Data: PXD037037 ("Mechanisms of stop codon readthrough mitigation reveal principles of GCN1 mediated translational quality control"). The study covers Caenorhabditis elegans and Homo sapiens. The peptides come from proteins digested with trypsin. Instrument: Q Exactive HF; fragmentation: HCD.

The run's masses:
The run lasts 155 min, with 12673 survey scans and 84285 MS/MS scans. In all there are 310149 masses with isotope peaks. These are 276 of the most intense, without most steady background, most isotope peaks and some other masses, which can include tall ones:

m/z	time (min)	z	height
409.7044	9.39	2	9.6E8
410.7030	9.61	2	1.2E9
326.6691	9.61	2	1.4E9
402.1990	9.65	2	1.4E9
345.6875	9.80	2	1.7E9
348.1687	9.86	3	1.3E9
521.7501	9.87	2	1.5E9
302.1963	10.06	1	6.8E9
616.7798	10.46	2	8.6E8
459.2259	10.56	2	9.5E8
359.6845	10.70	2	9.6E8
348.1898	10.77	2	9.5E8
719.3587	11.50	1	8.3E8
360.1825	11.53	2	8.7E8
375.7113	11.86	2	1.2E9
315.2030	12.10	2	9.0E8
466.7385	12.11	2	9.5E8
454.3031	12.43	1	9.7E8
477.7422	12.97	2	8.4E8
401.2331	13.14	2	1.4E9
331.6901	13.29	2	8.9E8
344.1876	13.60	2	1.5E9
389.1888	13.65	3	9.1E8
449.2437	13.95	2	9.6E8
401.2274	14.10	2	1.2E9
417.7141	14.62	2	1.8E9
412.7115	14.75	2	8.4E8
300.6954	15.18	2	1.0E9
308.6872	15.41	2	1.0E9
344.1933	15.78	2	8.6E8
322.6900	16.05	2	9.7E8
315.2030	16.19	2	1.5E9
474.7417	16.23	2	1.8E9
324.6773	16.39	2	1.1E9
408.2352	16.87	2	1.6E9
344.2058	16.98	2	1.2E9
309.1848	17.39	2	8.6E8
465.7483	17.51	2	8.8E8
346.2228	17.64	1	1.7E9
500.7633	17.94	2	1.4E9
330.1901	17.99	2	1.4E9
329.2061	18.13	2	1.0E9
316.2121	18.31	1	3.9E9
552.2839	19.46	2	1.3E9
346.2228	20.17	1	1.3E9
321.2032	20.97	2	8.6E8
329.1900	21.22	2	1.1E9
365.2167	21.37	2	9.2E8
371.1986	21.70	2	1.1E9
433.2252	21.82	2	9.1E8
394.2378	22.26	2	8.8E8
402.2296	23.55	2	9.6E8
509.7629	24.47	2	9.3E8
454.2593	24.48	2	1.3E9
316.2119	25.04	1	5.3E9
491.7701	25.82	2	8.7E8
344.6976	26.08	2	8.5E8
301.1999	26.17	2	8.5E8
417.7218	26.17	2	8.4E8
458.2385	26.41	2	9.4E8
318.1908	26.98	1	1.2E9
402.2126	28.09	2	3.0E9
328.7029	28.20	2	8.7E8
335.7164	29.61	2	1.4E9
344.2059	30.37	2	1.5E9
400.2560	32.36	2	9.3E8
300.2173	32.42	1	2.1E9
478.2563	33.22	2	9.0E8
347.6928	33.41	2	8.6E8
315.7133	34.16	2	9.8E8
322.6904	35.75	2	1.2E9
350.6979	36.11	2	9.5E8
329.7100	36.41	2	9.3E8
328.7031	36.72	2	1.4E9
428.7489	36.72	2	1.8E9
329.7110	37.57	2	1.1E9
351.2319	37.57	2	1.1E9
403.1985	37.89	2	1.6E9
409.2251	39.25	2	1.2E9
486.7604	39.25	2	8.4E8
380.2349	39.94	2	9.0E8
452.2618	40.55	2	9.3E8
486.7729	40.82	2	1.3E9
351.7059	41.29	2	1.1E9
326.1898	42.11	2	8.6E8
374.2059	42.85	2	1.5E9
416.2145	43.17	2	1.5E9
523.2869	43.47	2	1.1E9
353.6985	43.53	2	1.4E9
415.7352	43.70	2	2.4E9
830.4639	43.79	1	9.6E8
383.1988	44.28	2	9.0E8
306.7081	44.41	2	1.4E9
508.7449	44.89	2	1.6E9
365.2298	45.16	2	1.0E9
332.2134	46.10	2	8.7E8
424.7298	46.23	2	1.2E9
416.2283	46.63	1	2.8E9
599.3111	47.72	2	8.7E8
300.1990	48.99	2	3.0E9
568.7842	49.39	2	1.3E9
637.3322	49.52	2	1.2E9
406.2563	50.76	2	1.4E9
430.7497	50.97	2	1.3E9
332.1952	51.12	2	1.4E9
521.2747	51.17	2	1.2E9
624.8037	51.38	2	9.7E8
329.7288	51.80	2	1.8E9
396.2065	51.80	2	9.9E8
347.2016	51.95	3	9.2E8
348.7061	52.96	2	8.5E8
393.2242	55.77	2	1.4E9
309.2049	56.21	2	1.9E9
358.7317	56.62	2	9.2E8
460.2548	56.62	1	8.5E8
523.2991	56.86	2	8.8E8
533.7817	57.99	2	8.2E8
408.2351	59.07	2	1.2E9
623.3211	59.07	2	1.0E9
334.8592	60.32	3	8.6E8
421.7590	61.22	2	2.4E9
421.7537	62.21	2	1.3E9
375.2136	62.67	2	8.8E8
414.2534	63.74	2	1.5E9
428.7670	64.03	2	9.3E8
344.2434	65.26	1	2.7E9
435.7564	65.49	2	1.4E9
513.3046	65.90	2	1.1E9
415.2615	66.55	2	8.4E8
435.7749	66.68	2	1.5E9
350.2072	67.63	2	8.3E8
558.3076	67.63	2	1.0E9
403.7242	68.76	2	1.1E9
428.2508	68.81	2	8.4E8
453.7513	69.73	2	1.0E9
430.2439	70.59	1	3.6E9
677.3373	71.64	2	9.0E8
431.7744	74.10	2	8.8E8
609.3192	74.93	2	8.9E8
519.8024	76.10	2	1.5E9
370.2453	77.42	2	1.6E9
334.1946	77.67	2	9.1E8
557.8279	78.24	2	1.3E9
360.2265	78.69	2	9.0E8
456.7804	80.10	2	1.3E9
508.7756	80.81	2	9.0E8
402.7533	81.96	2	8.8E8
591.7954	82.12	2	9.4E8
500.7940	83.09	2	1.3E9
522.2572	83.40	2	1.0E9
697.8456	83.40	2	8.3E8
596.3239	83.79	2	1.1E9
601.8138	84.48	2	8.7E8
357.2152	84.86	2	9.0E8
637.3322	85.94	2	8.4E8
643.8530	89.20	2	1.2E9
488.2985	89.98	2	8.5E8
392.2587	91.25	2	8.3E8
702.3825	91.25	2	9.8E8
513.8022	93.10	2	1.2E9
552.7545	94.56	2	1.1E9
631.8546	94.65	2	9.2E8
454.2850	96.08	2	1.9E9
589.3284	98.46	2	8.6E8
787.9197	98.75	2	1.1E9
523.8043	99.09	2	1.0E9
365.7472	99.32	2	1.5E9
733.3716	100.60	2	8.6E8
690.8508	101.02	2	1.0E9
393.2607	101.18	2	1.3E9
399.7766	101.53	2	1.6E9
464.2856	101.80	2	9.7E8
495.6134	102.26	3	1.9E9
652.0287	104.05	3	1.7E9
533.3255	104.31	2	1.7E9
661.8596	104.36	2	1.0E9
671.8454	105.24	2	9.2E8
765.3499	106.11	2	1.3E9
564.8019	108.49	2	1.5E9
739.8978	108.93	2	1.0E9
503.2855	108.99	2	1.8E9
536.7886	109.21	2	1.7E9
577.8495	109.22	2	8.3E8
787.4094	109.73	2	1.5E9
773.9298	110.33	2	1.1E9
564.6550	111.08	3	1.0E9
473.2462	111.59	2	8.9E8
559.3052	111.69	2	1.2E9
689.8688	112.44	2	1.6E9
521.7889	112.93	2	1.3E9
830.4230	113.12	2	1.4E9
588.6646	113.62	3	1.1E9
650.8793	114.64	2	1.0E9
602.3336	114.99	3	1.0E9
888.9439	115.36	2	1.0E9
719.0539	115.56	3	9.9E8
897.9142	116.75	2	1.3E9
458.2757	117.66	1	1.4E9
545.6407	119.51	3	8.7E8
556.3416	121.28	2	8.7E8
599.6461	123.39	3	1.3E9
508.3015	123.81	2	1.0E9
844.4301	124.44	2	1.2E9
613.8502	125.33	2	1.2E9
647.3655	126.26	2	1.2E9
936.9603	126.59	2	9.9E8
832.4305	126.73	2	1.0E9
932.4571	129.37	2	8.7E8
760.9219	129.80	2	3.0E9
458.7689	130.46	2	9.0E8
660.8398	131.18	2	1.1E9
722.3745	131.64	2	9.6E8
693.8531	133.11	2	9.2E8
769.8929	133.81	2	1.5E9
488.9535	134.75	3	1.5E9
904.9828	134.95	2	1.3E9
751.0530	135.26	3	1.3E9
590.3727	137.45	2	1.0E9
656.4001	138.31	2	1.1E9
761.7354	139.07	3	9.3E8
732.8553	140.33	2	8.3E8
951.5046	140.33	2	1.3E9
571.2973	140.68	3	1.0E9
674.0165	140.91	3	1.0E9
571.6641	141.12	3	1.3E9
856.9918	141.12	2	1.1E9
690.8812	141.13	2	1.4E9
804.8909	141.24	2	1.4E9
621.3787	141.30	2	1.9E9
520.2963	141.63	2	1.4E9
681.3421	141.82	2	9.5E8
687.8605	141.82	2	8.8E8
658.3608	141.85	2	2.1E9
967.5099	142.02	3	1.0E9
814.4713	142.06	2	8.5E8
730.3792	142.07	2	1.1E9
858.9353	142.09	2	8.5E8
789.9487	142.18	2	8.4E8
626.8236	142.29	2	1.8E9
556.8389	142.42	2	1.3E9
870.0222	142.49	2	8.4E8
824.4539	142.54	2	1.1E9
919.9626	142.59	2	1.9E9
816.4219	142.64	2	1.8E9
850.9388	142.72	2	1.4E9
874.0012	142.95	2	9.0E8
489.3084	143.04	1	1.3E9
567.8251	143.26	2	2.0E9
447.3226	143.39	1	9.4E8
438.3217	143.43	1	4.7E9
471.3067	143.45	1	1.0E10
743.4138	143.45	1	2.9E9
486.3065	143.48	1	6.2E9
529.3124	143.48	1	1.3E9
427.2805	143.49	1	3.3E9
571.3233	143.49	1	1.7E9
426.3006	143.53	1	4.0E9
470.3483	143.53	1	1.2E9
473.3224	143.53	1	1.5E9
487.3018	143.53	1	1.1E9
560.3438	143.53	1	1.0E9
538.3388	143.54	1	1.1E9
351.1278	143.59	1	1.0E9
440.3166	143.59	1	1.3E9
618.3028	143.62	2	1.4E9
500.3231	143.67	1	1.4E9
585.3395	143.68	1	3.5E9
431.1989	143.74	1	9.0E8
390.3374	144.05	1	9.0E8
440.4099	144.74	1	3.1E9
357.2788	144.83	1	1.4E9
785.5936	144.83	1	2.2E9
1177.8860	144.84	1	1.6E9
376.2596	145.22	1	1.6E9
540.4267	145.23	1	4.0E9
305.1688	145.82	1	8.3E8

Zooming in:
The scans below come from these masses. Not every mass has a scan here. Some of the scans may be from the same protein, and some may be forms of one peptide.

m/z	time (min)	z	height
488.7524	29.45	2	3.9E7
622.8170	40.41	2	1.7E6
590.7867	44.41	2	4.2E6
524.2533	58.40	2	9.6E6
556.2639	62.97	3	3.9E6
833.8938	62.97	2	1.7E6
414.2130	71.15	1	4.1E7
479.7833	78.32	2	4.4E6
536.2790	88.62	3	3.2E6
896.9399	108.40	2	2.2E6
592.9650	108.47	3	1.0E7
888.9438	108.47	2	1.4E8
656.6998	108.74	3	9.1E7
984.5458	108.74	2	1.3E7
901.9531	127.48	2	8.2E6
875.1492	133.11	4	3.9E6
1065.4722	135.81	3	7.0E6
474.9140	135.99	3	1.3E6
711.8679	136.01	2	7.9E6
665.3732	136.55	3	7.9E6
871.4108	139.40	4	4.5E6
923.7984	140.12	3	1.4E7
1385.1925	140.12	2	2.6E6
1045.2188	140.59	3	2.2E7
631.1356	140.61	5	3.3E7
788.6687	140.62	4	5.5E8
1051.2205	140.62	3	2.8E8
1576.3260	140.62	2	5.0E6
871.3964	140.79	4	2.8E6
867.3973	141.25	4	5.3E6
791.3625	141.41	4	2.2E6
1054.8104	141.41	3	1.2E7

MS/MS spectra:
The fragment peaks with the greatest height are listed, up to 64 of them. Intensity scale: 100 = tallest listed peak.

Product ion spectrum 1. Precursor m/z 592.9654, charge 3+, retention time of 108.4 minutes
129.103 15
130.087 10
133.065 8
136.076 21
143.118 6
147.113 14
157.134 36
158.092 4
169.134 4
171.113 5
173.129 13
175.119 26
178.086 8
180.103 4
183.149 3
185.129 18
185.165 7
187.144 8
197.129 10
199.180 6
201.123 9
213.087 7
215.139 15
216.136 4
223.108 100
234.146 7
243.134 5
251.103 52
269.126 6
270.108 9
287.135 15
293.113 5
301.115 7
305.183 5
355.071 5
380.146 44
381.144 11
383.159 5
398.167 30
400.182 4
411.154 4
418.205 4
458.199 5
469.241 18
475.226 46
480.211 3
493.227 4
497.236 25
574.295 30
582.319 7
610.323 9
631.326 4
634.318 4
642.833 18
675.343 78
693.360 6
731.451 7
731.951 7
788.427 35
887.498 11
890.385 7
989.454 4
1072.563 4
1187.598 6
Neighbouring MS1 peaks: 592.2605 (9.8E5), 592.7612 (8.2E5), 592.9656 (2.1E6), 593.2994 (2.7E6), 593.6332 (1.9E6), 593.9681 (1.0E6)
Sequence: SYELPDGQVITVGNER
Confidence: very high
Alternative assignments: nothing close
Source protein: Actin-1 (act-1, P0DM41) (or a close relative)
Fragment annotation:
136.076,immonium Y
158.092,y(1)-NH3+
173.129,internal TV-CO
175.119,y(1)+
187.144,internal IT-CO
197.129,internal IT-H2O
201.123,internal TV
213.087,internal PD
215.139,internal IT
223.108,a(2)+
243.134,internal EL
251.103,b(2)+
270.108,internal PDG
287.135,y(2)-NH3+
293.113,internal YE
301.115,internal DGQ
380.146,b(3)+
398.167,internal PDGQ
400.182,internal DGQV
418.205,y(3)+
458.199,y(4)-NH3+
475.226,y(4)+
493.227,b(4)+
497.236,internal PDGQV
574.295,y(5)+
610.323,internal PDGQVI
634.318,y(12)-NH3++
642.833,y(12)++
675.343,y(6)+
788.427,y(7)+
887.498,y(8)+
890.385,b(8)+
989.454,b(9)+
1072.563,y(10)+
1187.598,y(11)+

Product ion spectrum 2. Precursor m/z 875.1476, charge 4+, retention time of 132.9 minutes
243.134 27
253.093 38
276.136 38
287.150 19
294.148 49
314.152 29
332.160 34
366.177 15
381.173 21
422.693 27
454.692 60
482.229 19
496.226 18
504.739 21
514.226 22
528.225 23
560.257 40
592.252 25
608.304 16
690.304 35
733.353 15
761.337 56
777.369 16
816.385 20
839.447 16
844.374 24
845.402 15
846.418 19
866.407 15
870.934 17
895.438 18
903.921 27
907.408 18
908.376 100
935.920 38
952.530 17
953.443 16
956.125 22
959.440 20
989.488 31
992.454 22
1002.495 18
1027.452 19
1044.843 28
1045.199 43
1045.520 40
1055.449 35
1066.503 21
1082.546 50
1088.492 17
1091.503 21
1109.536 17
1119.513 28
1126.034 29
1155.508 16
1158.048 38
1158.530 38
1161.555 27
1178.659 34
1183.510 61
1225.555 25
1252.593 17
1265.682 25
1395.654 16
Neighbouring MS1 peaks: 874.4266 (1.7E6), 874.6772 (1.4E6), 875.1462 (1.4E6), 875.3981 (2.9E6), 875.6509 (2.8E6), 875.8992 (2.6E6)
Sequence: FRC(cam)PEAM(ox)FQPSFLGMESAGIHETSYNSIM(ox)K
Confidence: very high
Alternative assignments: nothing close
Source protein: Actin-1 (act-1, P0DM41)
Fragment annotation:
276.136,y(2)-H2O+
287.150,b(2)-NH3+
294.148,y(2)+
314.152,internal PSF-H2O
332.160,internal PSF
381.173,b(6)++
454.692,b(7)++
528.225,b(8)++
592.252,b(9)++
608.304,y(5)+
690.304,b(5)+
761.337,b(6)+
777.369,y(14)++
844.374,b(7)-CH4SO+
903.921,y(17)-CH4SO++
907.408,y(16)++
908.376,b(7)+
935.920,y(17)++
959.440,y(8)+
992.454,y(18)++
1027.452,a(8)+
1055.449,b(8)+
1088.492,y(9)+
1126.034,y(21)-CH4SO++
1155.508,a(9)+
1158.048,y(21)++
1161.555,y(10)-CH4SO+
1183.510,b(9)+
1225.555,y(10)+
1395.654,y(12)+

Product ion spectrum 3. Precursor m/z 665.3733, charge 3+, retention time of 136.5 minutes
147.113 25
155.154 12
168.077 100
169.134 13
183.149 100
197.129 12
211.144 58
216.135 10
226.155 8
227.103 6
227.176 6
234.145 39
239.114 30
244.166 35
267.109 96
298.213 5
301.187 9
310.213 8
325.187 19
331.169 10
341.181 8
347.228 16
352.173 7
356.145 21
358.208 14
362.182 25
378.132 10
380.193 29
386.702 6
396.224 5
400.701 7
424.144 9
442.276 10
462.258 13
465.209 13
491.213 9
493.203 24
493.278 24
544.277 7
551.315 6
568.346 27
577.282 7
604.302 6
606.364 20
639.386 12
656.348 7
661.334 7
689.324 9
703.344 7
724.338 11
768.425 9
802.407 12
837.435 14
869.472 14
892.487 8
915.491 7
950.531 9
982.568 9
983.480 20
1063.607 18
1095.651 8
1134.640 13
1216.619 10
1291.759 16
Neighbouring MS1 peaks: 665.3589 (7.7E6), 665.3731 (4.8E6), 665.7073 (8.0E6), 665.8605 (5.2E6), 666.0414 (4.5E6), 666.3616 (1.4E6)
Sequence: (+26)-IAPEEHPVLLTEAPLNPK
Confidence: high
Alternative assignments: nothing close
Source protein: a variant or close relative of Actin-1 (act-1, P0DM41)
Fragment annotation:
147.113,y(1)+
183.149,a(2)+
211.144,b(2)+
226.155,y(2)-H2O+
244.166,y(2)+
310.213,internal PVL
325.187,internal PLN
341.181,y(3)-NH3+
352.173,b(6)++
356.145,internal PEE
358.208,y(3)+
396.224,internal APLN
400.701,b(7)++
493.203,internal PEEH
551.315,y(5)-NH3+
568.346,y(5)+
639.386,y(6)+
689.324,internal PEEHPV
703.344,b(6)+
768.425,y(7)+
869.472,y(8)+
892.487,y(16)++
915.491,b(17)-H2O++
982.568,y(9)+
1095.651,y(10)+
1291.759,y(12)+

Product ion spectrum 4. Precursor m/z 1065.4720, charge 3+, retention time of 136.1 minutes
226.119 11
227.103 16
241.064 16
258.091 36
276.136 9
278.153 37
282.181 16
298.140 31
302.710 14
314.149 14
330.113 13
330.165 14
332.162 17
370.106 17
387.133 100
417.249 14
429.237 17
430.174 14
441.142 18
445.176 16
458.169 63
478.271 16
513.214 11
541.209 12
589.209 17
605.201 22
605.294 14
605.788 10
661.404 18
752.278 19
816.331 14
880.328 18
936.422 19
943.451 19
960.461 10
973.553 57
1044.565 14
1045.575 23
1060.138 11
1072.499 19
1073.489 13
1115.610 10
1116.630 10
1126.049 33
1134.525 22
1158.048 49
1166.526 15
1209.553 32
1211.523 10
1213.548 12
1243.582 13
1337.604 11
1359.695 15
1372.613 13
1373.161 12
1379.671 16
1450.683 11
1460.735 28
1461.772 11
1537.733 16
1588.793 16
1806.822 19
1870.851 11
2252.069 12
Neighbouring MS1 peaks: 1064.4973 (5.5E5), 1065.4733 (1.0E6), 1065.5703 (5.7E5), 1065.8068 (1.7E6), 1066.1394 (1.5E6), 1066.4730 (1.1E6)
Compared with scan 2, the neutral mass is about 303.17 Da lighter. The peaks in common include that scan's y(21)++. Moved by the same mass: that scan's b(5)+ to 387.133 (b(3)+ here), b(6)+ to 458.169 (b(4)+ here), b(7)+ to 605.201 (b(5)+ here), b(8)+ to 752.278 (b(6)+ here), b(9)+ to 880.328 (b(7)+ here).
Sequence: C(cam)PEAM(ox)FQPSFLGM(ox)ESAGIHETSYNSIMK
Confidence: very high
Alternative assignments: nothing close
Source protein: Actin-1 (act-1, P0DM41)
Fragment annotation:
226.119,internal QP
227.103,internal PE
258.091,b(2)+
276.136,internal FQ
278.153,y(2)+
298.140,internal PEA
314.149,internal PSF-H2O
332.162,internal PSF
387.133,b(3)+
430.174,a(4)+
445.176,internal PEAM(ox)
458.169,b(4)+
478.271,y(4)+
541.209,b(5)-CH4SO+
605.201,b(5)+
605.294,y(10)++
752.278,b(6)+
816.331,b(7)-CH4SO+
880.328,b(7)+
943.451,y(8)+
1072.499,y(9)+
1158.048,y(21)++
1209.553,y(10)+
1211.523,b(22)-H2O++
1213.548,y(22)-NH3++
1379.671,y(12)+
1450.683,y(13)+
1537.733,y(14)+
1870.851,y(17)+

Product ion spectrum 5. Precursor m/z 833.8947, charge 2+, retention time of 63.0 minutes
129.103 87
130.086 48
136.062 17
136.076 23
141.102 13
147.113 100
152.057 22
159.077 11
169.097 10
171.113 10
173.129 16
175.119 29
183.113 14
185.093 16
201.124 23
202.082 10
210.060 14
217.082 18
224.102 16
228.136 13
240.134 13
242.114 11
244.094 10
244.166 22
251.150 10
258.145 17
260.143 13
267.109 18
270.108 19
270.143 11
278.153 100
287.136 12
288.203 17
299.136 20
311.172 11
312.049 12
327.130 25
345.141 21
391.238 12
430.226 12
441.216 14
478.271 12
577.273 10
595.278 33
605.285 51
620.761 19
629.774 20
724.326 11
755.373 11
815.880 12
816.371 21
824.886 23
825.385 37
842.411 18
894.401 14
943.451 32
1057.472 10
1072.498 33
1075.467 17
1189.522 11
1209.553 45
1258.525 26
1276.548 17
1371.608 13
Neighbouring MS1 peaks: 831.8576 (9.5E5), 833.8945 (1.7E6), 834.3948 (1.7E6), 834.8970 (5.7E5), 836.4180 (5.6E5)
Against scan 4, the neutral mass is about 1527.62 Da lighter. Recurring here: scan 4's y(2)+, y(4)+, y(8)+, y(9)+, y(10)+ and y(10)++.
Sequence: ESAGIHETSYNSIMK
Confidence: very high
Alternative assignments: nothing close
Source protein: Actin-1 (act-1, P0DM41) (or a close relative)
Fragment annotation:
129.103,y(1)-H2O+
130.086,y(1)-NH3+
136.076,immonium Y
147.113,y(1)+
159.077,internal SA
171.113,internal GI
173.129,internal SI-CO
183.113,internal SI-H2O
201.124,internal SI
202.082,internal NS
217.082,b(2)+
251.150,internal IH
260.143,y(2)-H2O+
267.109,internal HE
270.108,b(3)-H2O+
278.153,y(2)+
327.130,b(4)-H2O+
345.141,b(4)+
391.238,y(3)+
478.271,y(4)+
577.273,b(6)-H2O+
595.278,b(6)+
605.285,y(10)++
629.774,b(12)-H2O++
724.326,b(7)+
755.373,y(6)+
824.886,prec-H2O++
825.385,b(8)+
842.411,y(7)+
894.401,b(9)-H2O+
943.451,y(8)+
1057.472,b(10)-H2O+
1072.498,y(9)+
1075.467,b(10)+
1189.522,b(11)+
1209.553,y(10)+
1258.525,b(12)-H2O+
1276.548,b(12)+
1371.608,b(13)-H2O+

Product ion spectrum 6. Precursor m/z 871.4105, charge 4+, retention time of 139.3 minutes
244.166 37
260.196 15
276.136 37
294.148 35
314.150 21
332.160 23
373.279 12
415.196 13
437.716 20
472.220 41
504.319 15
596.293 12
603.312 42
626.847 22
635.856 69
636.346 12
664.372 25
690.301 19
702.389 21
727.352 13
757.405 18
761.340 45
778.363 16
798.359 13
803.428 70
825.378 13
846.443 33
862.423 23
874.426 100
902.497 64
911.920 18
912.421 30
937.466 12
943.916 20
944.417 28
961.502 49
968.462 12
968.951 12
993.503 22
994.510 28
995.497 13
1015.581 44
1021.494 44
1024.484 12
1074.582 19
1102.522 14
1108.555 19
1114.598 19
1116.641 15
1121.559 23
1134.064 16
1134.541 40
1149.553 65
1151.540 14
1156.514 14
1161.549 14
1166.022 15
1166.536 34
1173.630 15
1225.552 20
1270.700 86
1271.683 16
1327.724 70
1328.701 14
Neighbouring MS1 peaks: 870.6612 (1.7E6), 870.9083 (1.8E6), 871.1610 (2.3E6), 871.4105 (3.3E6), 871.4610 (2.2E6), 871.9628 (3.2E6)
Sequence: FRC(cam)PEAMFQPSFLGMESAGIHETSYNSIM(ox)K with an M+1 precursor
Confidence: low
Alternative assignments: nothing close
Source protein: Actin-1 (act-1, P0DM41), if the peptide is right
Fragment annotation:
276.136,y(2)-H2O+
294.148,y(2)+
690.301,b(5)+
761.340,b(6)+
1161.549,y(10)-CH4SO+
1225.552,y(10)+

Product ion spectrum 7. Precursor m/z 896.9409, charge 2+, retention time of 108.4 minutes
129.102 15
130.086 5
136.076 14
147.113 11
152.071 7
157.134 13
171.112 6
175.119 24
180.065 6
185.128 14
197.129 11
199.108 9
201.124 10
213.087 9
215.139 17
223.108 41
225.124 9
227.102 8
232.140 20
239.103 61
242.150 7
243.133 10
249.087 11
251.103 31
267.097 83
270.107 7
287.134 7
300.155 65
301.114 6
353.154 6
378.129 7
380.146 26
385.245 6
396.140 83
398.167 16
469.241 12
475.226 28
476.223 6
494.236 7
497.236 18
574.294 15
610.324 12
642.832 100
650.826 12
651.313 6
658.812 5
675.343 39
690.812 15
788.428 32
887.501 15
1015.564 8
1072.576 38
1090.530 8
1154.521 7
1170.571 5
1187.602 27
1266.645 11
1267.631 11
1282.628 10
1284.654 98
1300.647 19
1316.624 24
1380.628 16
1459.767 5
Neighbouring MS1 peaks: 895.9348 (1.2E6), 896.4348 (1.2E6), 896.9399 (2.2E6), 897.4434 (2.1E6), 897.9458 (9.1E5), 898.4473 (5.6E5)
Sequence: not identified

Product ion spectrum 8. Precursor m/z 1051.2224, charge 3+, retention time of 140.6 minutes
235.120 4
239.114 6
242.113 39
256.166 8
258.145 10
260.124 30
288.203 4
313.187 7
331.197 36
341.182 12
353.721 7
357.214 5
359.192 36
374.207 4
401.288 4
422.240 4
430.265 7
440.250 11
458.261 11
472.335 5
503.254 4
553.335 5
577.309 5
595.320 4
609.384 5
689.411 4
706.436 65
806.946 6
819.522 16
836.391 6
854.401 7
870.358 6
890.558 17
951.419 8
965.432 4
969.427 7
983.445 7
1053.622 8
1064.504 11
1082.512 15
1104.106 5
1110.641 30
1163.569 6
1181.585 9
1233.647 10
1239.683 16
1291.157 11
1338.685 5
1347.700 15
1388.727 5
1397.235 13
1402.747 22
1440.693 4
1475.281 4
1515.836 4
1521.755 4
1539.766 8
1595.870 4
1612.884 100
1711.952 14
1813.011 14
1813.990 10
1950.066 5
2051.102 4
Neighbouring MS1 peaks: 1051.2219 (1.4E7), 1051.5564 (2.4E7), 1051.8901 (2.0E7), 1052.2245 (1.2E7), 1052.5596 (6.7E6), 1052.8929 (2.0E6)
Sequence: TTGVVLDSGDGVTHTVPIYEGYALPHAILR
Confidence: very high
Alternative assignments: nothing close
Source protein: Actin-1 (act-1, P0DM41) (or a close relative)
Fragment annotation:
235.120,internal PH
239.114,internal TH
242.113,b(3)-H2O+
256.166,internal GVV
258.145,internal TGV
260.124,b(3)+
288.203,y(2)+
331.197,a(4)+
341.182,b(4)-H2O+
353.721,y(6)++
357.214,internal TGVV
359.192,b(4)+
374.207,internal PIY
401.288,y(3)+
430.265,a(5)+
440.250,b(5)-H2O+
458.261,b(5)+
503.254,internal PIYE
553.335,b(6)-H2O+
609.384,y(5)+
689.411,y(6)-NH3+
706.436,y(6)+
806.946,y(14)++
819.522,y(7)+
890.558,y(8)+
1053.622,y(9)+
1104.106,y(20)++
1110.641,y(10)+
1233.647,y(23)++
1239.683,y(11)+
1291.157,y(24)++
1338.685,y(25)-H2O++
1347.700,y(25)++
1388.727,y(26)-NH3++
1397.235,y(26)++
1402.747,y(12)+
1440.693,b(15)+
1475.281,y(28)++
1515.836,y(13)+
1521.755,b(16)-H2O+
1539.766,b(16)+
1595.870,y(14)-NH3+
1612.884,y(14)+
1711.952,y(15)+
1813.011,y(16)+
1950.066,y(17)+
2051.102,y(18)+

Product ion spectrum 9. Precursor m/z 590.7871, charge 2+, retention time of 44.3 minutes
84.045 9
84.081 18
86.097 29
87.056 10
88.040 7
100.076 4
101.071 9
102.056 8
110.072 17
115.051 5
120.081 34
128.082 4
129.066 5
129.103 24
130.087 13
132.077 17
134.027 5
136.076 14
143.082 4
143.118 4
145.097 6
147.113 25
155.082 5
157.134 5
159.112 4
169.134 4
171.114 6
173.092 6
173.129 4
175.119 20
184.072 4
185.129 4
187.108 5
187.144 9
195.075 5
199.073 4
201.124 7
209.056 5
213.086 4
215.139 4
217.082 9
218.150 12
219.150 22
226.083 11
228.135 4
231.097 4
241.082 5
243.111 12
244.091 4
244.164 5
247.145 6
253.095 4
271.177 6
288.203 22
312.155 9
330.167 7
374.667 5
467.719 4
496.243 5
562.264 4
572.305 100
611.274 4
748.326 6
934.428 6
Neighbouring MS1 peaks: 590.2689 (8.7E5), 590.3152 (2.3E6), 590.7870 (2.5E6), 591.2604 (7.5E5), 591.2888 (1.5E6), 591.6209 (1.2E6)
Sequence: FVSVHDAYDK
Confidence: very high
Alternative assignments: nothing close
Source protein: Purine nucleoside phosphorylase (pnp-1, U4PSA1)
Fragment annotation:
84.081,immonium K-NH3
88.040,immonium D
110.072,immonium H
120.081,immonium F
129.103,y(1)-H2O+
130.087,y(1)-NH3+
136.076,immonium Y
147.113,y(1)+
219.150,a(2)+
247.145,b(2)+
374.667,y(6)++
467.719,y(8)++
496.243,y(4)+
611.274,y(5)+
748.326,y(6)+
934.428,y(8)+

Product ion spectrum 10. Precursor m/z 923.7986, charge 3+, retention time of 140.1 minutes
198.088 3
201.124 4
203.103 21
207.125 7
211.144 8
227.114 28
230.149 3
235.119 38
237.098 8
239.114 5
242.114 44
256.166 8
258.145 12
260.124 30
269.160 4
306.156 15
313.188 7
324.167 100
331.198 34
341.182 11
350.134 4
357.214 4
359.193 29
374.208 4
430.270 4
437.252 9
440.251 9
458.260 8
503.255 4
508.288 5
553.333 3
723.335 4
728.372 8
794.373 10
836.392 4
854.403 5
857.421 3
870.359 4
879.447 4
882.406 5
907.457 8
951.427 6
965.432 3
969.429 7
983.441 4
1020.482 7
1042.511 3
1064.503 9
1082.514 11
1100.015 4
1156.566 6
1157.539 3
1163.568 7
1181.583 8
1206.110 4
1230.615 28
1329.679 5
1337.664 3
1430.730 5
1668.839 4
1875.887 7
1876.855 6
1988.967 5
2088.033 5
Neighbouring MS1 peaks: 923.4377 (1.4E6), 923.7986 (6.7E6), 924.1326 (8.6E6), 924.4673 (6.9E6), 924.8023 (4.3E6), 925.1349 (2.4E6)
Compared with scan 8, this peptide measures about 382.27 Da lighter. The peaks in common include that scan's b(3)+, b(4)+ and b(5)+. Shifted by that mass: scan 8's y(5)+ to 227.114 (y(2)+ here), y(6)+ to 324.167 (y(3)+ here), y(7)+ to 437.252 (y(4)+ here), y(8)+ to 508.288 (y(5)+ here), y(10)+ to 728.372 (y(7)+ here).
Sequence: TTGVVLDSGDGVTHTVPIYEGYALPHA
Confidence: very high
Alternative assignments: nothing close
Source protein: Actin-1 (act-1, P0DM41) (or a close relative)
Fragment annotation:
201.124,internal VT
203.103,b(2)+
207.125,internal PH-CO
211.144,internal PI
227.114,y(2)+
235.119,internal PH
239.114,internal TH
242.114,b(3)-H2O+
256.166,internal GVV
258.145,internal TGV
260.124,b(3)+
306.156,y(3)-H2O+
324.167,y(3)+
331.198,a(4)+
341.182,b(4)-H2O+
350.134,internal YEG
357.214,internal TGVV
359.193,b(4)+
374.208,internal PIY
430.270,a(5)+
437.252,y(4)+
440.251,b(5)-H2O+
458.260,b(5)+
508.288,y(5)+
553.333,b(6)-H2O+
723.335,internal PIYEGY
728.372,y(7)+
857.421,y(8)+
1020.482,y(9)+
1042.511,y(20)++
1100.015,y(21)++
1156.566,y(22)++
1230.615,y(11)+
1329.679,y(12)+
1430.730,y(13)+
1668.839,y(15)+

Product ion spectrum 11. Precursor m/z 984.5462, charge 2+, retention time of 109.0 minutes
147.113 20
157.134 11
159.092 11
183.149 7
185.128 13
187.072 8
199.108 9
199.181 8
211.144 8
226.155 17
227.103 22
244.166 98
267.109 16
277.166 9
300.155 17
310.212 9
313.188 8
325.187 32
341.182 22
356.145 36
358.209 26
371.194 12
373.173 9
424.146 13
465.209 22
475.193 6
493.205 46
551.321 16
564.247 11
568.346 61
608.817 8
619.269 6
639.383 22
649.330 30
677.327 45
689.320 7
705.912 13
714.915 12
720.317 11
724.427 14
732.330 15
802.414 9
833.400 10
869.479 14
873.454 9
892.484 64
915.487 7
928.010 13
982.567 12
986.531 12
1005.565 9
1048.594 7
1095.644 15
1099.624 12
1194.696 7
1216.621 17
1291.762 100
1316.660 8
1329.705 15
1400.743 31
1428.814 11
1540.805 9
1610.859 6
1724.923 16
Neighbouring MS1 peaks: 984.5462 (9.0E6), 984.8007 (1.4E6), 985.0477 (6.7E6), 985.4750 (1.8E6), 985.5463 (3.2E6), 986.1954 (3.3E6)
Against scan 3, the neutral mass is about 26.02 Da lighter. Recurring here: that scan's y(3)+, y(5)+, y(6)+, y(8)+, y(9)+, y(10)+, y(12)+ and y(16)++. Moved by the same mass: scan 3's b(2)+ to 185.128, b(6)+ to 677.327.
Sequence: IAPEEHPVLLTEAPLNPK
Confidence: very high
Alternative assignments: nothing close
Source protein: a variant or close relative of Actin-1 (act-1, P0DM41)
Fragment annotation:
147.113,y(1)+
157.134,a(2)+
183.149,internal PL-CO
185.128,b(2)+
199.108,internal PE-CO
211.144,internal PL
226.155,y(2)-H2O+
227.103,internal PE
244.166,y(2)+
267.109,internal EH
310.212,internal PVL
325.187,internal PLN
341.182,y(3)-NH3+
356.145,internal PEE
358.209,y(3)+
493.205,internal PEEH
551.321,y(5)-NH3+
568.346,y(5)+
639.383,y(6)+
649.330,a(6)+
677.327,b(6)+
705.912,y(13)-H2O++
714.915,y(13)++
869.479,y(8)+
873.454,b(8)+
892.484,y(16)++
928.010,y(17)++
982.567,y(9)+
986.531,b(9)+
1095.644,y(10)+
1099.624,b(10)+
1291.762,y(12)+
1329.705,b(12)+
1400.743,b(13)+
1428.814,y(13)+
1724.923,b(16)+

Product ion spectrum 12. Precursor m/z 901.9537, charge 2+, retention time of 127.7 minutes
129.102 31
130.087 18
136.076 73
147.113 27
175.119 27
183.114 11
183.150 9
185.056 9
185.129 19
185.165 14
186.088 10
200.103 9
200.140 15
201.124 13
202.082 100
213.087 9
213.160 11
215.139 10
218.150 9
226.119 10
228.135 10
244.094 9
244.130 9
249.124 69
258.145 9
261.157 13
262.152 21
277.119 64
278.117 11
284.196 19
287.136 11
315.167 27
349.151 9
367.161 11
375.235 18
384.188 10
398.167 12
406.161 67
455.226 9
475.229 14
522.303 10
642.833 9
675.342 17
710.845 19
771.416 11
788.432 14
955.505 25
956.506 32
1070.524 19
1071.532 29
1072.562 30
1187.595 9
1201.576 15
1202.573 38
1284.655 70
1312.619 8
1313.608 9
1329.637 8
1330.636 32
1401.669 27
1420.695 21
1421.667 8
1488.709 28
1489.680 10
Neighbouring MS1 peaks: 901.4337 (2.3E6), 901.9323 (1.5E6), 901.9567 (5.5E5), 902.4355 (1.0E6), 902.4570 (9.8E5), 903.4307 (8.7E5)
Relative to scan 1, the neutral mass is about 26.02 Da heavier. Recurring here: that scan's y(1)+, y(4)+, y(6)+, y(7)+, y(10)+, y(11)+ and y(12)++. Shifted by that mass: that scan's b(2)+ to 277.119, b(3)+ to 406.161.
Sequence: (+26)-SYELPDGQVITVGNER
Confidence: moderate
Alternative assignments: nothing close
Source protein: Actin-1 (act-1, P0DM41) (or a close relative), if the peptide is right
Fragment annotation:
136.076,immonium Y
175.119,y(1)+
249.124,a(2)+
258.145,internal TVG
277.119,b(2)+
287.136,y(2)-NH3+
398.167,internal PDGQ
406.161,b(3)+
475.229,y(4)+
642.833,y(12)++
675.342,y(6)+
788.432,y(7)+
1072.562,y(10)+
1187.595,y(11)+
1284.655,y(12)+

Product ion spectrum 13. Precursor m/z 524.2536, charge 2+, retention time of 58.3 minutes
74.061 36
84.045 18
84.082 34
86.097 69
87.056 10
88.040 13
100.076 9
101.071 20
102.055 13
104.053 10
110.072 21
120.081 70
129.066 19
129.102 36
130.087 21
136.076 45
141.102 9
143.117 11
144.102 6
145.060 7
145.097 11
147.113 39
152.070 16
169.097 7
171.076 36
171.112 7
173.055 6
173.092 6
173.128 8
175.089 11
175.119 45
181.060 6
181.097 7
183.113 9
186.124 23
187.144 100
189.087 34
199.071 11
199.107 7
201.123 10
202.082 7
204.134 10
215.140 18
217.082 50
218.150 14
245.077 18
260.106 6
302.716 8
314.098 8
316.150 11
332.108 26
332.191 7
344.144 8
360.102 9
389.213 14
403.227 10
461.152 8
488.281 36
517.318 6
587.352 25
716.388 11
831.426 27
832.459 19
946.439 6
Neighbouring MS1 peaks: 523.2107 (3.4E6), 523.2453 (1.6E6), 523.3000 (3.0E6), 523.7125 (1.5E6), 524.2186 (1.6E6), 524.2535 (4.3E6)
Sequence: TDDP(ox)EQKAK
Confidence: low
Alternative assignments: TDDEP(ox)QKAK (very low)
The peaks leave doubt about the order of one residue pair.
Source protein: Aspartyl/asparaginyl beta-hydroxylase (ASPH, Q12797, Homo sapiens), if the peptide is right
Fragment annotation, taking the likeliest candidate:
74.061,a(1)+
84.045,immonium E-H2O
84.082,immonium K-NH3
88.040,immonium D
101.071,immonium Q
102.055,immonium E
129.102,y(1)-H2O+
130.087,y(1)-NH3+
147.113,y(1)+
189.087,a(2)+
199.071,b(2)-H2O+
201.123,y(2)-NH3+
217.082,b(2)+
218.150,y(2)+
314.098,b(3)-H2O+
332.108,b(3)+
716.388,y(6)+
831.426,y(7)+
946.439,y(8)+

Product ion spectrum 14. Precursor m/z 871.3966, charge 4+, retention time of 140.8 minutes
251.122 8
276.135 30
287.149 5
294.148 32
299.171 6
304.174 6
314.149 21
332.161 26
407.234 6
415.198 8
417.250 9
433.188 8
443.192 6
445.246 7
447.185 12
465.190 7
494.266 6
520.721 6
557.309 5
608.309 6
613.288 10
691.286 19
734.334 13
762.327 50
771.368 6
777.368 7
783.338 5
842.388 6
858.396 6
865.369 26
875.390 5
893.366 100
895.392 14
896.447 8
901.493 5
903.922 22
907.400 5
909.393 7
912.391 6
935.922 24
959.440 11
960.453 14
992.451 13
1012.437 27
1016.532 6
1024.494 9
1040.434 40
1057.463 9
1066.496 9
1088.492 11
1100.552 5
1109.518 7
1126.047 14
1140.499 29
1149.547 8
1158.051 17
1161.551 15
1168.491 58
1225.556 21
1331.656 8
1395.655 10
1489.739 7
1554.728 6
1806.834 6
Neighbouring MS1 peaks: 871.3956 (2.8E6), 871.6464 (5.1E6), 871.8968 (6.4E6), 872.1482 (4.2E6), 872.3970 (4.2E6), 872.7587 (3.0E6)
Sequence: unassigned

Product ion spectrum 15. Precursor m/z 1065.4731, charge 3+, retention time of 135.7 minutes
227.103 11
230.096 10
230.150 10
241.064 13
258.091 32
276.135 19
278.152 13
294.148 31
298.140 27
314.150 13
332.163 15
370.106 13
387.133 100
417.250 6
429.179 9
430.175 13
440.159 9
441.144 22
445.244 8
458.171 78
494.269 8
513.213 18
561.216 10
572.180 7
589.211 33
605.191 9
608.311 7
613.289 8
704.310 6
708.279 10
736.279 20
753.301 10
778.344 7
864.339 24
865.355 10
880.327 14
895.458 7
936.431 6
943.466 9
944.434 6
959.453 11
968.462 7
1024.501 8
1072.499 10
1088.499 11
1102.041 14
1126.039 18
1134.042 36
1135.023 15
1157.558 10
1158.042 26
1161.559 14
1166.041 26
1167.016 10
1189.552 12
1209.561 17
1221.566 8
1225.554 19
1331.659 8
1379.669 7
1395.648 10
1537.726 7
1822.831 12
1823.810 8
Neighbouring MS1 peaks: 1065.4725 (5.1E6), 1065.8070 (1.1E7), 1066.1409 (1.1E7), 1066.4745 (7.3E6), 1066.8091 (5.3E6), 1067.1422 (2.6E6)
The same precursor as scan 4 and at about the same time. A modification may sit on another residue here, which would move the fragments between the two sites. Shared peaks include that scan's b(2)+, b(3)+ and b(4)+.
Sequence: C(cam)PEAMFQPSFLGM(ox)ESAGIHETSYNSIM(ox)K
Confidence: high
Alternative assignments: nothing close
Source protein: Actin-1 (act-1, P0DM41)
Fragment annotation:
227.103,internal PE
230.096,a(2)+
230.150,y(2)-CH4SO+
258.091,b(2)+
276.135,internal FQ
294.148,y(2)+
298.140,internal PEA
314.150,internal PSF-H2O
332.163,internal PSF
387.133,b(3)+
429.179,internal PEAM
430.175,a(4)+
440.159,b(4)-H2O+
445.244,internal PSFL
458.171,b(4)+
494.269,y(4)+
561.216,a(5)+
589.211,b(5)+
608.311,y(5)+
704.310,internal PEAMFQ
736.279,b(6)+
864.339,b(7)+
895.458,y(8)-CH4SO+
959.453,y(8)+
1024.501,y(9)-CH4SO+
1088.499,y(9)+
1134.042,y(21)-CH4SO++
1161.559,y(10)-CH4SO+
1166.041,y(21)++
1225.554,y(10)+
1331.659,y(12)-CH4SO+
1395.648,y(12)+
1822.831,y(17)-CH4SO+

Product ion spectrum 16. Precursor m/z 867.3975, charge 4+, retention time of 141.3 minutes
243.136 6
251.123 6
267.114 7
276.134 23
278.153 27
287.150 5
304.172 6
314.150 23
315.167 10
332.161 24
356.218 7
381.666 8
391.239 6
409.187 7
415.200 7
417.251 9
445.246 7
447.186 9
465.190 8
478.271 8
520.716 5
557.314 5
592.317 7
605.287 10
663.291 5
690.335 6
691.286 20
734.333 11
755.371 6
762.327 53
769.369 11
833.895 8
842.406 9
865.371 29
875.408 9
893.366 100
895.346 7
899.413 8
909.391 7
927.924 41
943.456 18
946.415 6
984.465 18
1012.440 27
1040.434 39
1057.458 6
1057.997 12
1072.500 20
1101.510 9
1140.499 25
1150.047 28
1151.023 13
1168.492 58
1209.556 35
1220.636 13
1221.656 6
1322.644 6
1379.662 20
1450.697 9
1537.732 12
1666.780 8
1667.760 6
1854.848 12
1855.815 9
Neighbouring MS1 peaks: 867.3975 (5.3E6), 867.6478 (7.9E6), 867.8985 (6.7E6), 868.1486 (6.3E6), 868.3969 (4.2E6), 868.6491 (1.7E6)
Sequence: FR(cit)C(cam)PEAMFQPSFLGMESAGIHETSYNSIMK
Confidence: low
Alternative assignments: nothing close
Source protein: Actin-1 (act-1, P0DM41), if the peptide is right
Fragment annotation:
276.134,internal FQ
278.153,y(2)+
287.150,b(2)-H2O+
314.150,internal PSF-H2O
315.167,internal NSI
332.161,internal PSF
381.666,b(6)++
391.239,y(3)+
445.246,internal PSFL
447.186,b(7)++
465.190,b(3)+
478.271,y(4)+
520.716,b(8)++
592.317,y(5)+
605.287,y(10)++
663.291,a(5)+
690.335,y(12)++
691.286,b(5)+
734.333,a(6)+
755.371,y(6)+
762.327,b(6)+
769.369,y(14)++
833.895,y(15)++
842.406,y(7)+
865.371,a(7)+
893.366,b(7)+
899.413,y(16)++
927.924,y(17)++
943.456,y(8)+
984.465,y(18)++
1012.440,a(8)+
1040.434,b(8)+
1057.997,y(19)++
1072.500,y(9)+
1101.510,y(20)++
1140.499,a(9)+
1150.047,y(21)++
1168.492,b(9)+
1209.556,y(10)+
1322.644,y(11)+
1379.662,y(12)+
1450.697,y(13)+
1537.732,y(14)+
1666.780,y(15)+
1854.848,y(17)+

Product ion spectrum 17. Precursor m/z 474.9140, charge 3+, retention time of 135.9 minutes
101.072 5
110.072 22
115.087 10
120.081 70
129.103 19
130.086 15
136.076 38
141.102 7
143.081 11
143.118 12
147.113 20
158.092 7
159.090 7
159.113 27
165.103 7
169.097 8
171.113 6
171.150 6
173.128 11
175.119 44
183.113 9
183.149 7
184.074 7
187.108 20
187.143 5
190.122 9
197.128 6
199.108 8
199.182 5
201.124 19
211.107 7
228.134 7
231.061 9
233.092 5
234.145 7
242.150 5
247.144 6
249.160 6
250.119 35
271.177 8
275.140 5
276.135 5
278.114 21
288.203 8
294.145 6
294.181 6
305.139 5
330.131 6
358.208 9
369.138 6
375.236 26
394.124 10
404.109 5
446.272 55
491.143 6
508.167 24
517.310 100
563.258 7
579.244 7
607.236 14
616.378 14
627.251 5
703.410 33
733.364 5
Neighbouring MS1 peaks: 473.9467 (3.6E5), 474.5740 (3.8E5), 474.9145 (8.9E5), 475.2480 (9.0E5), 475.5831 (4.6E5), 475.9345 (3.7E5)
Sequence: NYDDVLSVAASIR
Confidence: very high
Alternative assignments: nothing close
Source protein: Purine nucleoside phosphorylase (pnp-1, U4PSA1)
Fragment annotation:
115.087,internal AA-CO
136.076,immonium Y
143.081,internal AA
143.118,internal VA-CO
158.092,y(1)-NH3+
159.113,internal SV-CO
169.097,internal SV-H2O
171.113,internal VA
173.128,internal LS-CO
175.119,y(1)+
183.113,internal LS-H2O
187.108,internal SV
201.124,internal LS
231.061,internal DD
242.150,internal VAA
250.119,a(2)+
271.177,y(2)-NH3+
278.114,b(2)+
288.203,y(2)+
330.131,internal DDV
358.208,y(3)-NH3+
375.236,y(3)+
394.124,internal YDD
446.272,y(4)+
491.143,b(4)-NH3+
508.167,b(4)+
517.310,y(5)+
579.244,a(5)+
607.236,b(5)+
616.378,y(6)+
703.410,y(7)+

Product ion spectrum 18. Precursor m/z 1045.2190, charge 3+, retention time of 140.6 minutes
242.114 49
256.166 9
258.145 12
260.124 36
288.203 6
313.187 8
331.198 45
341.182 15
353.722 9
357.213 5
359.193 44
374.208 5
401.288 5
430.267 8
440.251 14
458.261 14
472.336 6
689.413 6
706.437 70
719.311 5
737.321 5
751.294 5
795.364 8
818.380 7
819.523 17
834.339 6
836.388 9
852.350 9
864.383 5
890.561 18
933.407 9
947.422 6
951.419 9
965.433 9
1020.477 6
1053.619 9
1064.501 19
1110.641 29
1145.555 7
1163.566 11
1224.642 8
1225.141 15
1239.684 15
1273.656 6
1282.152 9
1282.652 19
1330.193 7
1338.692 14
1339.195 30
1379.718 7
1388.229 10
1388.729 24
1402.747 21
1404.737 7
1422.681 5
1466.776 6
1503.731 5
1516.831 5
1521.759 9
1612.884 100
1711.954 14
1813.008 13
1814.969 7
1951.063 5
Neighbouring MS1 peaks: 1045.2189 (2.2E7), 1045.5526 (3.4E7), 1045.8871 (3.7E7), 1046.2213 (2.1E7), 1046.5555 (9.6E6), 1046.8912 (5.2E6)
Sequence: TTGVVLDSGD(-h2o)GVTHTVPIYEGYALPHAILR
Confidence: low
Alternative assignments: TTGVVLDS(-h2o)GDGVTHTVPIYEGYALPHAILR (very low); TTGVVLDSGDGVT(-h2o)HTVPIYEGYALPHAILR (very low)
These differ only in where the modification sits.
Source protein: Actin-1 (act-1, P0DM41) (or a close relative)
Fragment annotation, taking the likeliest candidate:
242.114,b(3)-H2O+
256.166,internal GVV
258.145,internal TGV
260.124,b(3)+
288.203,y(2)+
331.198,a(4)+
341.182,b(4)-H2O+
353.722,y(6)++
357.213,internal TGVV
359.193,b(4)+
374.208,internal PIY
401.288,y(3)+
430.267,a(5)+
440.251,b(5)-H2O+
458.261,b(5)+
689.413,y(6)-NH3+
706.437,y(6)+
819.523,y(7)+
890.561,y(8)+
1053.619,y(9)+
1110.641,y(10)+
1224.642,y(23)++
1225.141,y(23)++ 13C
1239.684,y(11)+
1282.152,y(24)++
1282.652,y(24)++ 13C
1338.692,y(25)++
1339.195,y(25)++ 13C
1379.718,y(26)-NH3++
1388.229,y(26)++
1388.729,y(26)++ 13C
1402.747,y(12)+
1422.681,b(15)+
1521.759,b(16)+
1612.884,y(14)+
1711.954,y(15)+
1813.008,y(16)+

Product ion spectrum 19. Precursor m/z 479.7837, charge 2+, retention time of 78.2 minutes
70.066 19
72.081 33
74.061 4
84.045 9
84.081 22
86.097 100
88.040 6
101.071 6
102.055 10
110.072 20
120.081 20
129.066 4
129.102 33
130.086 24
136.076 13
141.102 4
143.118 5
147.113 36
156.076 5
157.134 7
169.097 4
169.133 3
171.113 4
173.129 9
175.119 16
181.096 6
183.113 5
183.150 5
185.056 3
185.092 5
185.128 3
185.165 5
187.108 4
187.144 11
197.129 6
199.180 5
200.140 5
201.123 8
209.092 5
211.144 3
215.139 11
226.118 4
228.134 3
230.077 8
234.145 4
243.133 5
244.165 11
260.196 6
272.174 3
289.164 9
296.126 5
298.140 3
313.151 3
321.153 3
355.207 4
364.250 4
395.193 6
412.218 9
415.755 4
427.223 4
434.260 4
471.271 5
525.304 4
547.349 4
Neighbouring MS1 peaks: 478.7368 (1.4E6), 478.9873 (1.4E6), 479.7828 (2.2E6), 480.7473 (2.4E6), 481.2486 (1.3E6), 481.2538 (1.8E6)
Sequence: SNPLLSSLK
Confidence: moderate
Alternative assignments: nothing close
Source protein: WSN domain-containing protein (C18F10.2, Q18098), if the peptide is right
Fragment annotation:
70.066,immonium P
84.081,immonium K-NH3
86.097,immonium L/I
129.102,y(1)-H2O+
130.086,y(1)-NH3+
147.113,y(1)+
185.056,b(2)-NH3+
260.196,y(2)+
395.193,b(4)-NH3+
412.218,b(4)+
434.260,y(4)+
471.271,prec-NH3++
525.304,b(5)+
547.349,y(5)+

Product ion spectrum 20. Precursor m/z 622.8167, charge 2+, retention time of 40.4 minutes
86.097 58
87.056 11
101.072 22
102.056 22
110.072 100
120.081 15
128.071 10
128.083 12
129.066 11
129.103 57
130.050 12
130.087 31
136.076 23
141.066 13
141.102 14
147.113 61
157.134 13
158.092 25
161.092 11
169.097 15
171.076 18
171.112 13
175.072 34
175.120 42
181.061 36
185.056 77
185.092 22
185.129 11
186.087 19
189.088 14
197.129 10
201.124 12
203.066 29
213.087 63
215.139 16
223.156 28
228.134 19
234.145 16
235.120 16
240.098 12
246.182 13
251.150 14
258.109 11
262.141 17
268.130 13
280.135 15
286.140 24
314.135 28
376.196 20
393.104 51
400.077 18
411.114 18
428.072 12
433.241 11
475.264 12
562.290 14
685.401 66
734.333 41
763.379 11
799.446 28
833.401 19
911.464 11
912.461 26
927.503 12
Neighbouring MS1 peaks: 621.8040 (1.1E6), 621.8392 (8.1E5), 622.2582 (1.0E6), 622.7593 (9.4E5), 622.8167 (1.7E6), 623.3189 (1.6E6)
Sequence: TSEQNPLVNSR
Confidence: very high
Alternative assignments: nothing close
Source protein: Probable tubulin polyglutamylase ttll-15 (ttll-15, Q21279)
Fragment annotation:
86.097,immonium L/I
87.056,immonium N
101.072,immonium Q
102.056,immonium E
158.092,y(1)-NH3+
161.092,a(2)+
171.076,b(2)-H2O+
175.120,y(1)+
189.088,b(2)+
376.196,y(3)+
475.264,y(4)+
685.401,y(6)+
799.446,y(7)+
927.503,y(8)+

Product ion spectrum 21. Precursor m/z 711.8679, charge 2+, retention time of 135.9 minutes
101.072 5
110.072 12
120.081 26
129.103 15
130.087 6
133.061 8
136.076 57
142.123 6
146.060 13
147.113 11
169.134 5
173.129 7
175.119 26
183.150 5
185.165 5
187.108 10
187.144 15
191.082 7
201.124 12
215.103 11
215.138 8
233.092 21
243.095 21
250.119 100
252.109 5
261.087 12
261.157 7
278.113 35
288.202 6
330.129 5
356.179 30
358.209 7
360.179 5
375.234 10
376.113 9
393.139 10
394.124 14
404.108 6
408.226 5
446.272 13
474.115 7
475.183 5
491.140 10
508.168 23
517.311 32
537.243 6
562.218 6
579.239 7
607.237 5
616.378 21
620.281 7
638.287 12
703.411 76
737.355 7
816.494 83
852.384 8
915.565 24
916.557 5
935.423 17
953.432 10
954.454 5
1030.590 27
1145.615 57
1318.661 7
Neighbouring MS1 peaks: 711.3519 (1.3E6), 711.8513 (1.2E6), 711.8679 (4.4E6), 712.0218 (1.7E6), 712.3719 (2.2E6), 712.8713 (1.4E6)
Same neutral mass as scan 17, at another charge and at about the same time. The peaks in common include that scan's b(5)+, y(1)+, y(2)+, y(3)+, y(4)+, y(5)+, y(6)+ and y(7)+.
Sequence: NYDDVLSVAASIR
Confidence: very high
Alternative assignments: nothing close
Source protein: Purine nucleoside phosphorylase (pnp-1, U4PSA1)
Fragment annotation:
136.076,immonium Y
173.129,internal LS-CO
175.119,y(1)+
187.108,internal SV
201.124,internal LS
215.103,internal DV
250.119,a(2)+
261.087,b(2)-NH3+
278.113,b(2)+
288.202,y(2)+
330.129,internal DDV
358.209,y(3)-NH3+
375.234,y(3)+
376.113,b(3)-NH3+
393.139,b(3)+
394.124,internal YDD
446.272,y(4)+
491.140,b(4)-NH3+
508.168,b(4)+
517.311,y(5)+
579.239,a(5)+
607.237,b(5)+
616.378,y(6)+
703.411,y(7)+
816.494,y(8)+
915.565,y(9)+
1030.590,y(10)+
1145.615,y(11)+

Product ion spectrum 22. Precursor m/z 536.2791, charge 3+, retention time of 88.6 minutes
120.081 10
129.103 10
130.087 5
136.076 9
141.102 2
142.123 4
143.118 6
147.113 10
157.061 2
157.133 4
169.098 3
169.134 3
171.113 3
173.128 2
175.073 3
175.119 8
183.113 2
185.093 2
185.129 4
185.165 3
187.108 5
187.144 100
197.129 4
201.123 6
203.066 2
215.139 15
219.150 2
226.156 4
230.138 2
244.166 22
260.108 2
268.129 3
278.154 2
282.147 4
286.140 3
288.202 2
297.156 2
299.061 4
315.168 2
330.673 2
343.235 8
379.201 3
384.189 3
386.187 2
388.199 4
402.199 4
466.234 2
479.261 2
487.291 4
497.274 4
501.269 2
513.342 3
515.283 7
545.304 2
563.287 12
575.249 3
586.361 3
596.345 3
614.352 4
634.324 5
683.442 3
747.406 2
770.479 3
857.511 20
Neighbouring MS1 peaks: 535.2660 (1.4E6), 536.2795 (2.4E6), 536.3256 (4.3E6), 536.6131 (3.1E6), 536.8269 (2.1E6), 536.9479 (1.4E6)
Sequence: MQK(cm)EITALAPSTMK
Confidence: very low
Alternative assignments: nothing close
Source protein: Actin-1 (act-1, P0DM41) (or a close relative), if the peptide is right
Fragment annotation:
129.103,y(1)-H2O+
130.087,y(1)-NH3+
147.113,y(1)+
260.108,b(2)+
278.154,y(2)+
282.147,y(5)++
379.201,y(3)+
386.187,b(6)-H2O++
466.234,y(4)+
563.287,y(5)+
575.249,b(4)+
634.324,y(6)+
747.406,y(7)+

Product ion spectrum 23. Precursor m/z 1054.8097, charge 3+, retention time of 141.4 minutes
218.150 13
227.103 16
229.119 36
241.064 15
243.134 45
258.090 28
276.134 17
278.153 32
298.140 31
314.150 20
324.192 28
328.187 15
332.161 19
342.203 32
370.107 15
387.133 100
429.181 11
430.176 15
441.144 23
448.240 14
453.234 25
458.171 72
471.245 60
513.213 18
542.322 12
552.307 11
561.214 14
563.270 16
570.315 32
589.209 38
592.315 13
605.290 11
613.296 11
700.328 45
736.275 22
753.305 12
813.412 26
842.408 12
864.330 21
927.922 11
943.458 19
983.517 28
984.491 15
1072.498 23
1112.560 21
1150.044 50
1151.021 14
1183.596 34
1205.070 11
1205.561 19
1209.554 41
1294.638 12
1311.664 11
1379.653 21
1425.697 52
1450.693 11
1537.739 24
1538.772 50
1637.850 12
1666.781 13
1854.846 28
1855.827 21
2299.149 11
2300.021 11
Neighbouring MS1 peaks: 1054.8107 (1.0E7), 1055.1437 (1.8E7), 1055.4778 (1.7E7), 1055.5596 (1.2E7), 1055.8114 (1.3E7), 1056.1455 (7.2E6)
Against scan 4, the neutral mass is about 31.99 Da lighter. Shared peaks include scan 4's y(2)+, y(8)+, y(9)+, y(10)+, y(10)++, y(12)+, y(13)+ and y(14)+.
Sequence: C(cam)PEAMFQPSFLGMESAGIHETSYNSIMK
Confidence: very high
Alternative assignments: nothing close
Source protein: Actin-1 (act-1, P0DM41)
Fragment annotation:
258.090,b(2)+
278.153,y(2)+
298.140,internal PEA
314.150,internal PSF-H2O
332.161,internal PSF
387.133,b(3)+
429.181,internal PEAM
430.176,a(4)+
458.171,b(4)+
561.214,a(5)+
589.209,b(5)+
592.315,y(5)+
605.290,y(10)++
736.275,b(6)+
842.408,y(7)+
864.330,b(7)+
927.922,y(17)++
943.458,y(8)+
1072.498,y(9)+
1150.044,y(21)++
1205.070,y(22)-H2O++
1205.561,y(22)-NH3++
1209.554,y(10)+
1379.653,y(12)+
1450.693,y(13)+
1537.739,y(14)+
1666.781,y(15)+
1854.846,y(17)+

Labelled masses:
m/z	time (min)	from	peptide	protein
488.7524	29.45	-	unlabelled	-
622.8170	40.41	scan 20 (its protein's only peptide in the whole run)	TSEQNPLVNSR	ttll-15 (rests on one peptide)
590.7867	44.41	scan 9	FVSVHDAYDK	pnp-1
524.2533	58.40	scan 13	TDDP(ox)EQKAK (uncertain)	ASPH, if the peptide is right
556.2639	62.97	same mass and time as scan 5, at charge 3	ESAGIHETSYNSIMK	act-1 (or a close relative)
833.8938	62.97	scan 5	ESAGIHETSYNSIMK	act-1 (or a close relative)
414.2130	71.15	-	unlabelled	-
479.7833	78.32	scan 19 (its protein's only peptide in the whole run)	SNPLLSSLK (uncertain)	C18F10.2, if the peptide is right (rests on one peptide)
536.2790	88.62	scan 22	MQK(cm)EITALAPSTMK (only a guess)	act-1 (or a close relative), if the peptide is right
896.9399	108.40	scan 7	unlabelled	-
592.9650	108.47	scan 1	SYELPDGQVITVGNER	act-1 (or a close relative)
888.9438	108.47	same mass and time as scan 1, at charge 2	SYELPDGQVITVGNER	act-1 (or a close relative)
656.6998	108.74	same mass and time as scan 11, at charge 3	IAPEEHPVLLTEAPLNPK	a variant or close relative of act-1
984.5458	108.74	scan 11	IAPEEHPVLLTEAPLNPK	a variant or close relative of act-1
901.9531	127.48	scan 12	(+26)-SYELPDGQVITVGNER (uncertain)	act-1 (or a close relative), if the peptide is right
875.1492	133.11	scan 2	FRC(cam)PEAM(ox)FQPSFLGMESAGIHETSYNSIM(ox)K	act-1
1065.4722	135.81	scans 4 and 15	C(cam)PEAM(ox)FQPSFLGM(ox)ESAGIHETSYNSIMK	act-1
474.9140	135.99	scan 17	NYDDVLSVAASIR	pnp-1
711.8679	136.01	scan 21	NYDDVLSVAASIR	pnp-1
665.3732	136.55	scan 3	(+26)-IAPEEHPVLLTEAPLNPK	a variant or close relative of act-1
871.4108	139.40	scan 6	FRC(cam)PEAMFQPSFLGMESAGIHETSYNSIM(ox)K with an M+1 precursor (uncertain)	act-1, if the peptide is right
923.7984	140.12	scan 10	TTGVVLDSGDGVTHTVPIYEGYALPHA	act-1 (or a close relative)
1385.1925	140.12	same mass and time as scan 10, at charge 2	TTGVVLDSGDGVTHTVPIYEGYALPHA	act-1 (or a close relative)
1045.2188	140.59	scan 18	TTGVVLDSGD(-h2o)GVTHTVPIYEGYALPHAILR (site uncertain)	act-1 (or a close relative)
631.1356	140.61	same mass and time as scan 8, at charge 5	TTGVVLDSGDGVTHTVPIYEGYALPHAILR	act-1 (or a close relative)
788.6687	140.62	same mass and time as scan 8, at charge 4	TTGVVLDSGDGVTHTVPIYEGYALPHAILR	act-1 (or a close relative)
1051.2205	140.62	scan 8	TTGVVLDSGDGVTHTVPIYEGYALPHAILR	act-1 (or a close relative)
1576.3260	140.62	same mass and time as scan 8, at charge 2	TTGVVLDSGDGVTHTVPIYEGYALPHAILR	act-1 (or a close relative)
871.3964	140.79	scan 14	unlabelled	-
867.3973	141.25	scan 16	FR(cit)C(cam)PEAMFQPSFLGMESAGIHETSYNSIMK (only a guess)	act-1, if the peptide is right
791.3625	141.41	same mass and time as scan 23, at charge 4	C(cam)PEAMFQPSFLGMESAGIHETSYNSIMK	act-1
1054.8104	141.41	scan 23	C(cam)PEAMFQPSFLGMESAGIHETSYNSIMK	act-1

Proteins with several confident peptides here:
- Scans 1, 2, 3, 4, 5, 8, 10, 11, 15, 18 and 23: 7 peptides of Actin-1 (act-1, P0DM41) or of its close relatives. Scans 6, 12, 16 and 22 may belong here too.
- Scans 9, 17 and 21: 2 peptides of Purine nucleoside phosphorylase (pnp-1, U4PSA1). These scans cover residues 38-50 and 195-204 of its 318 residues.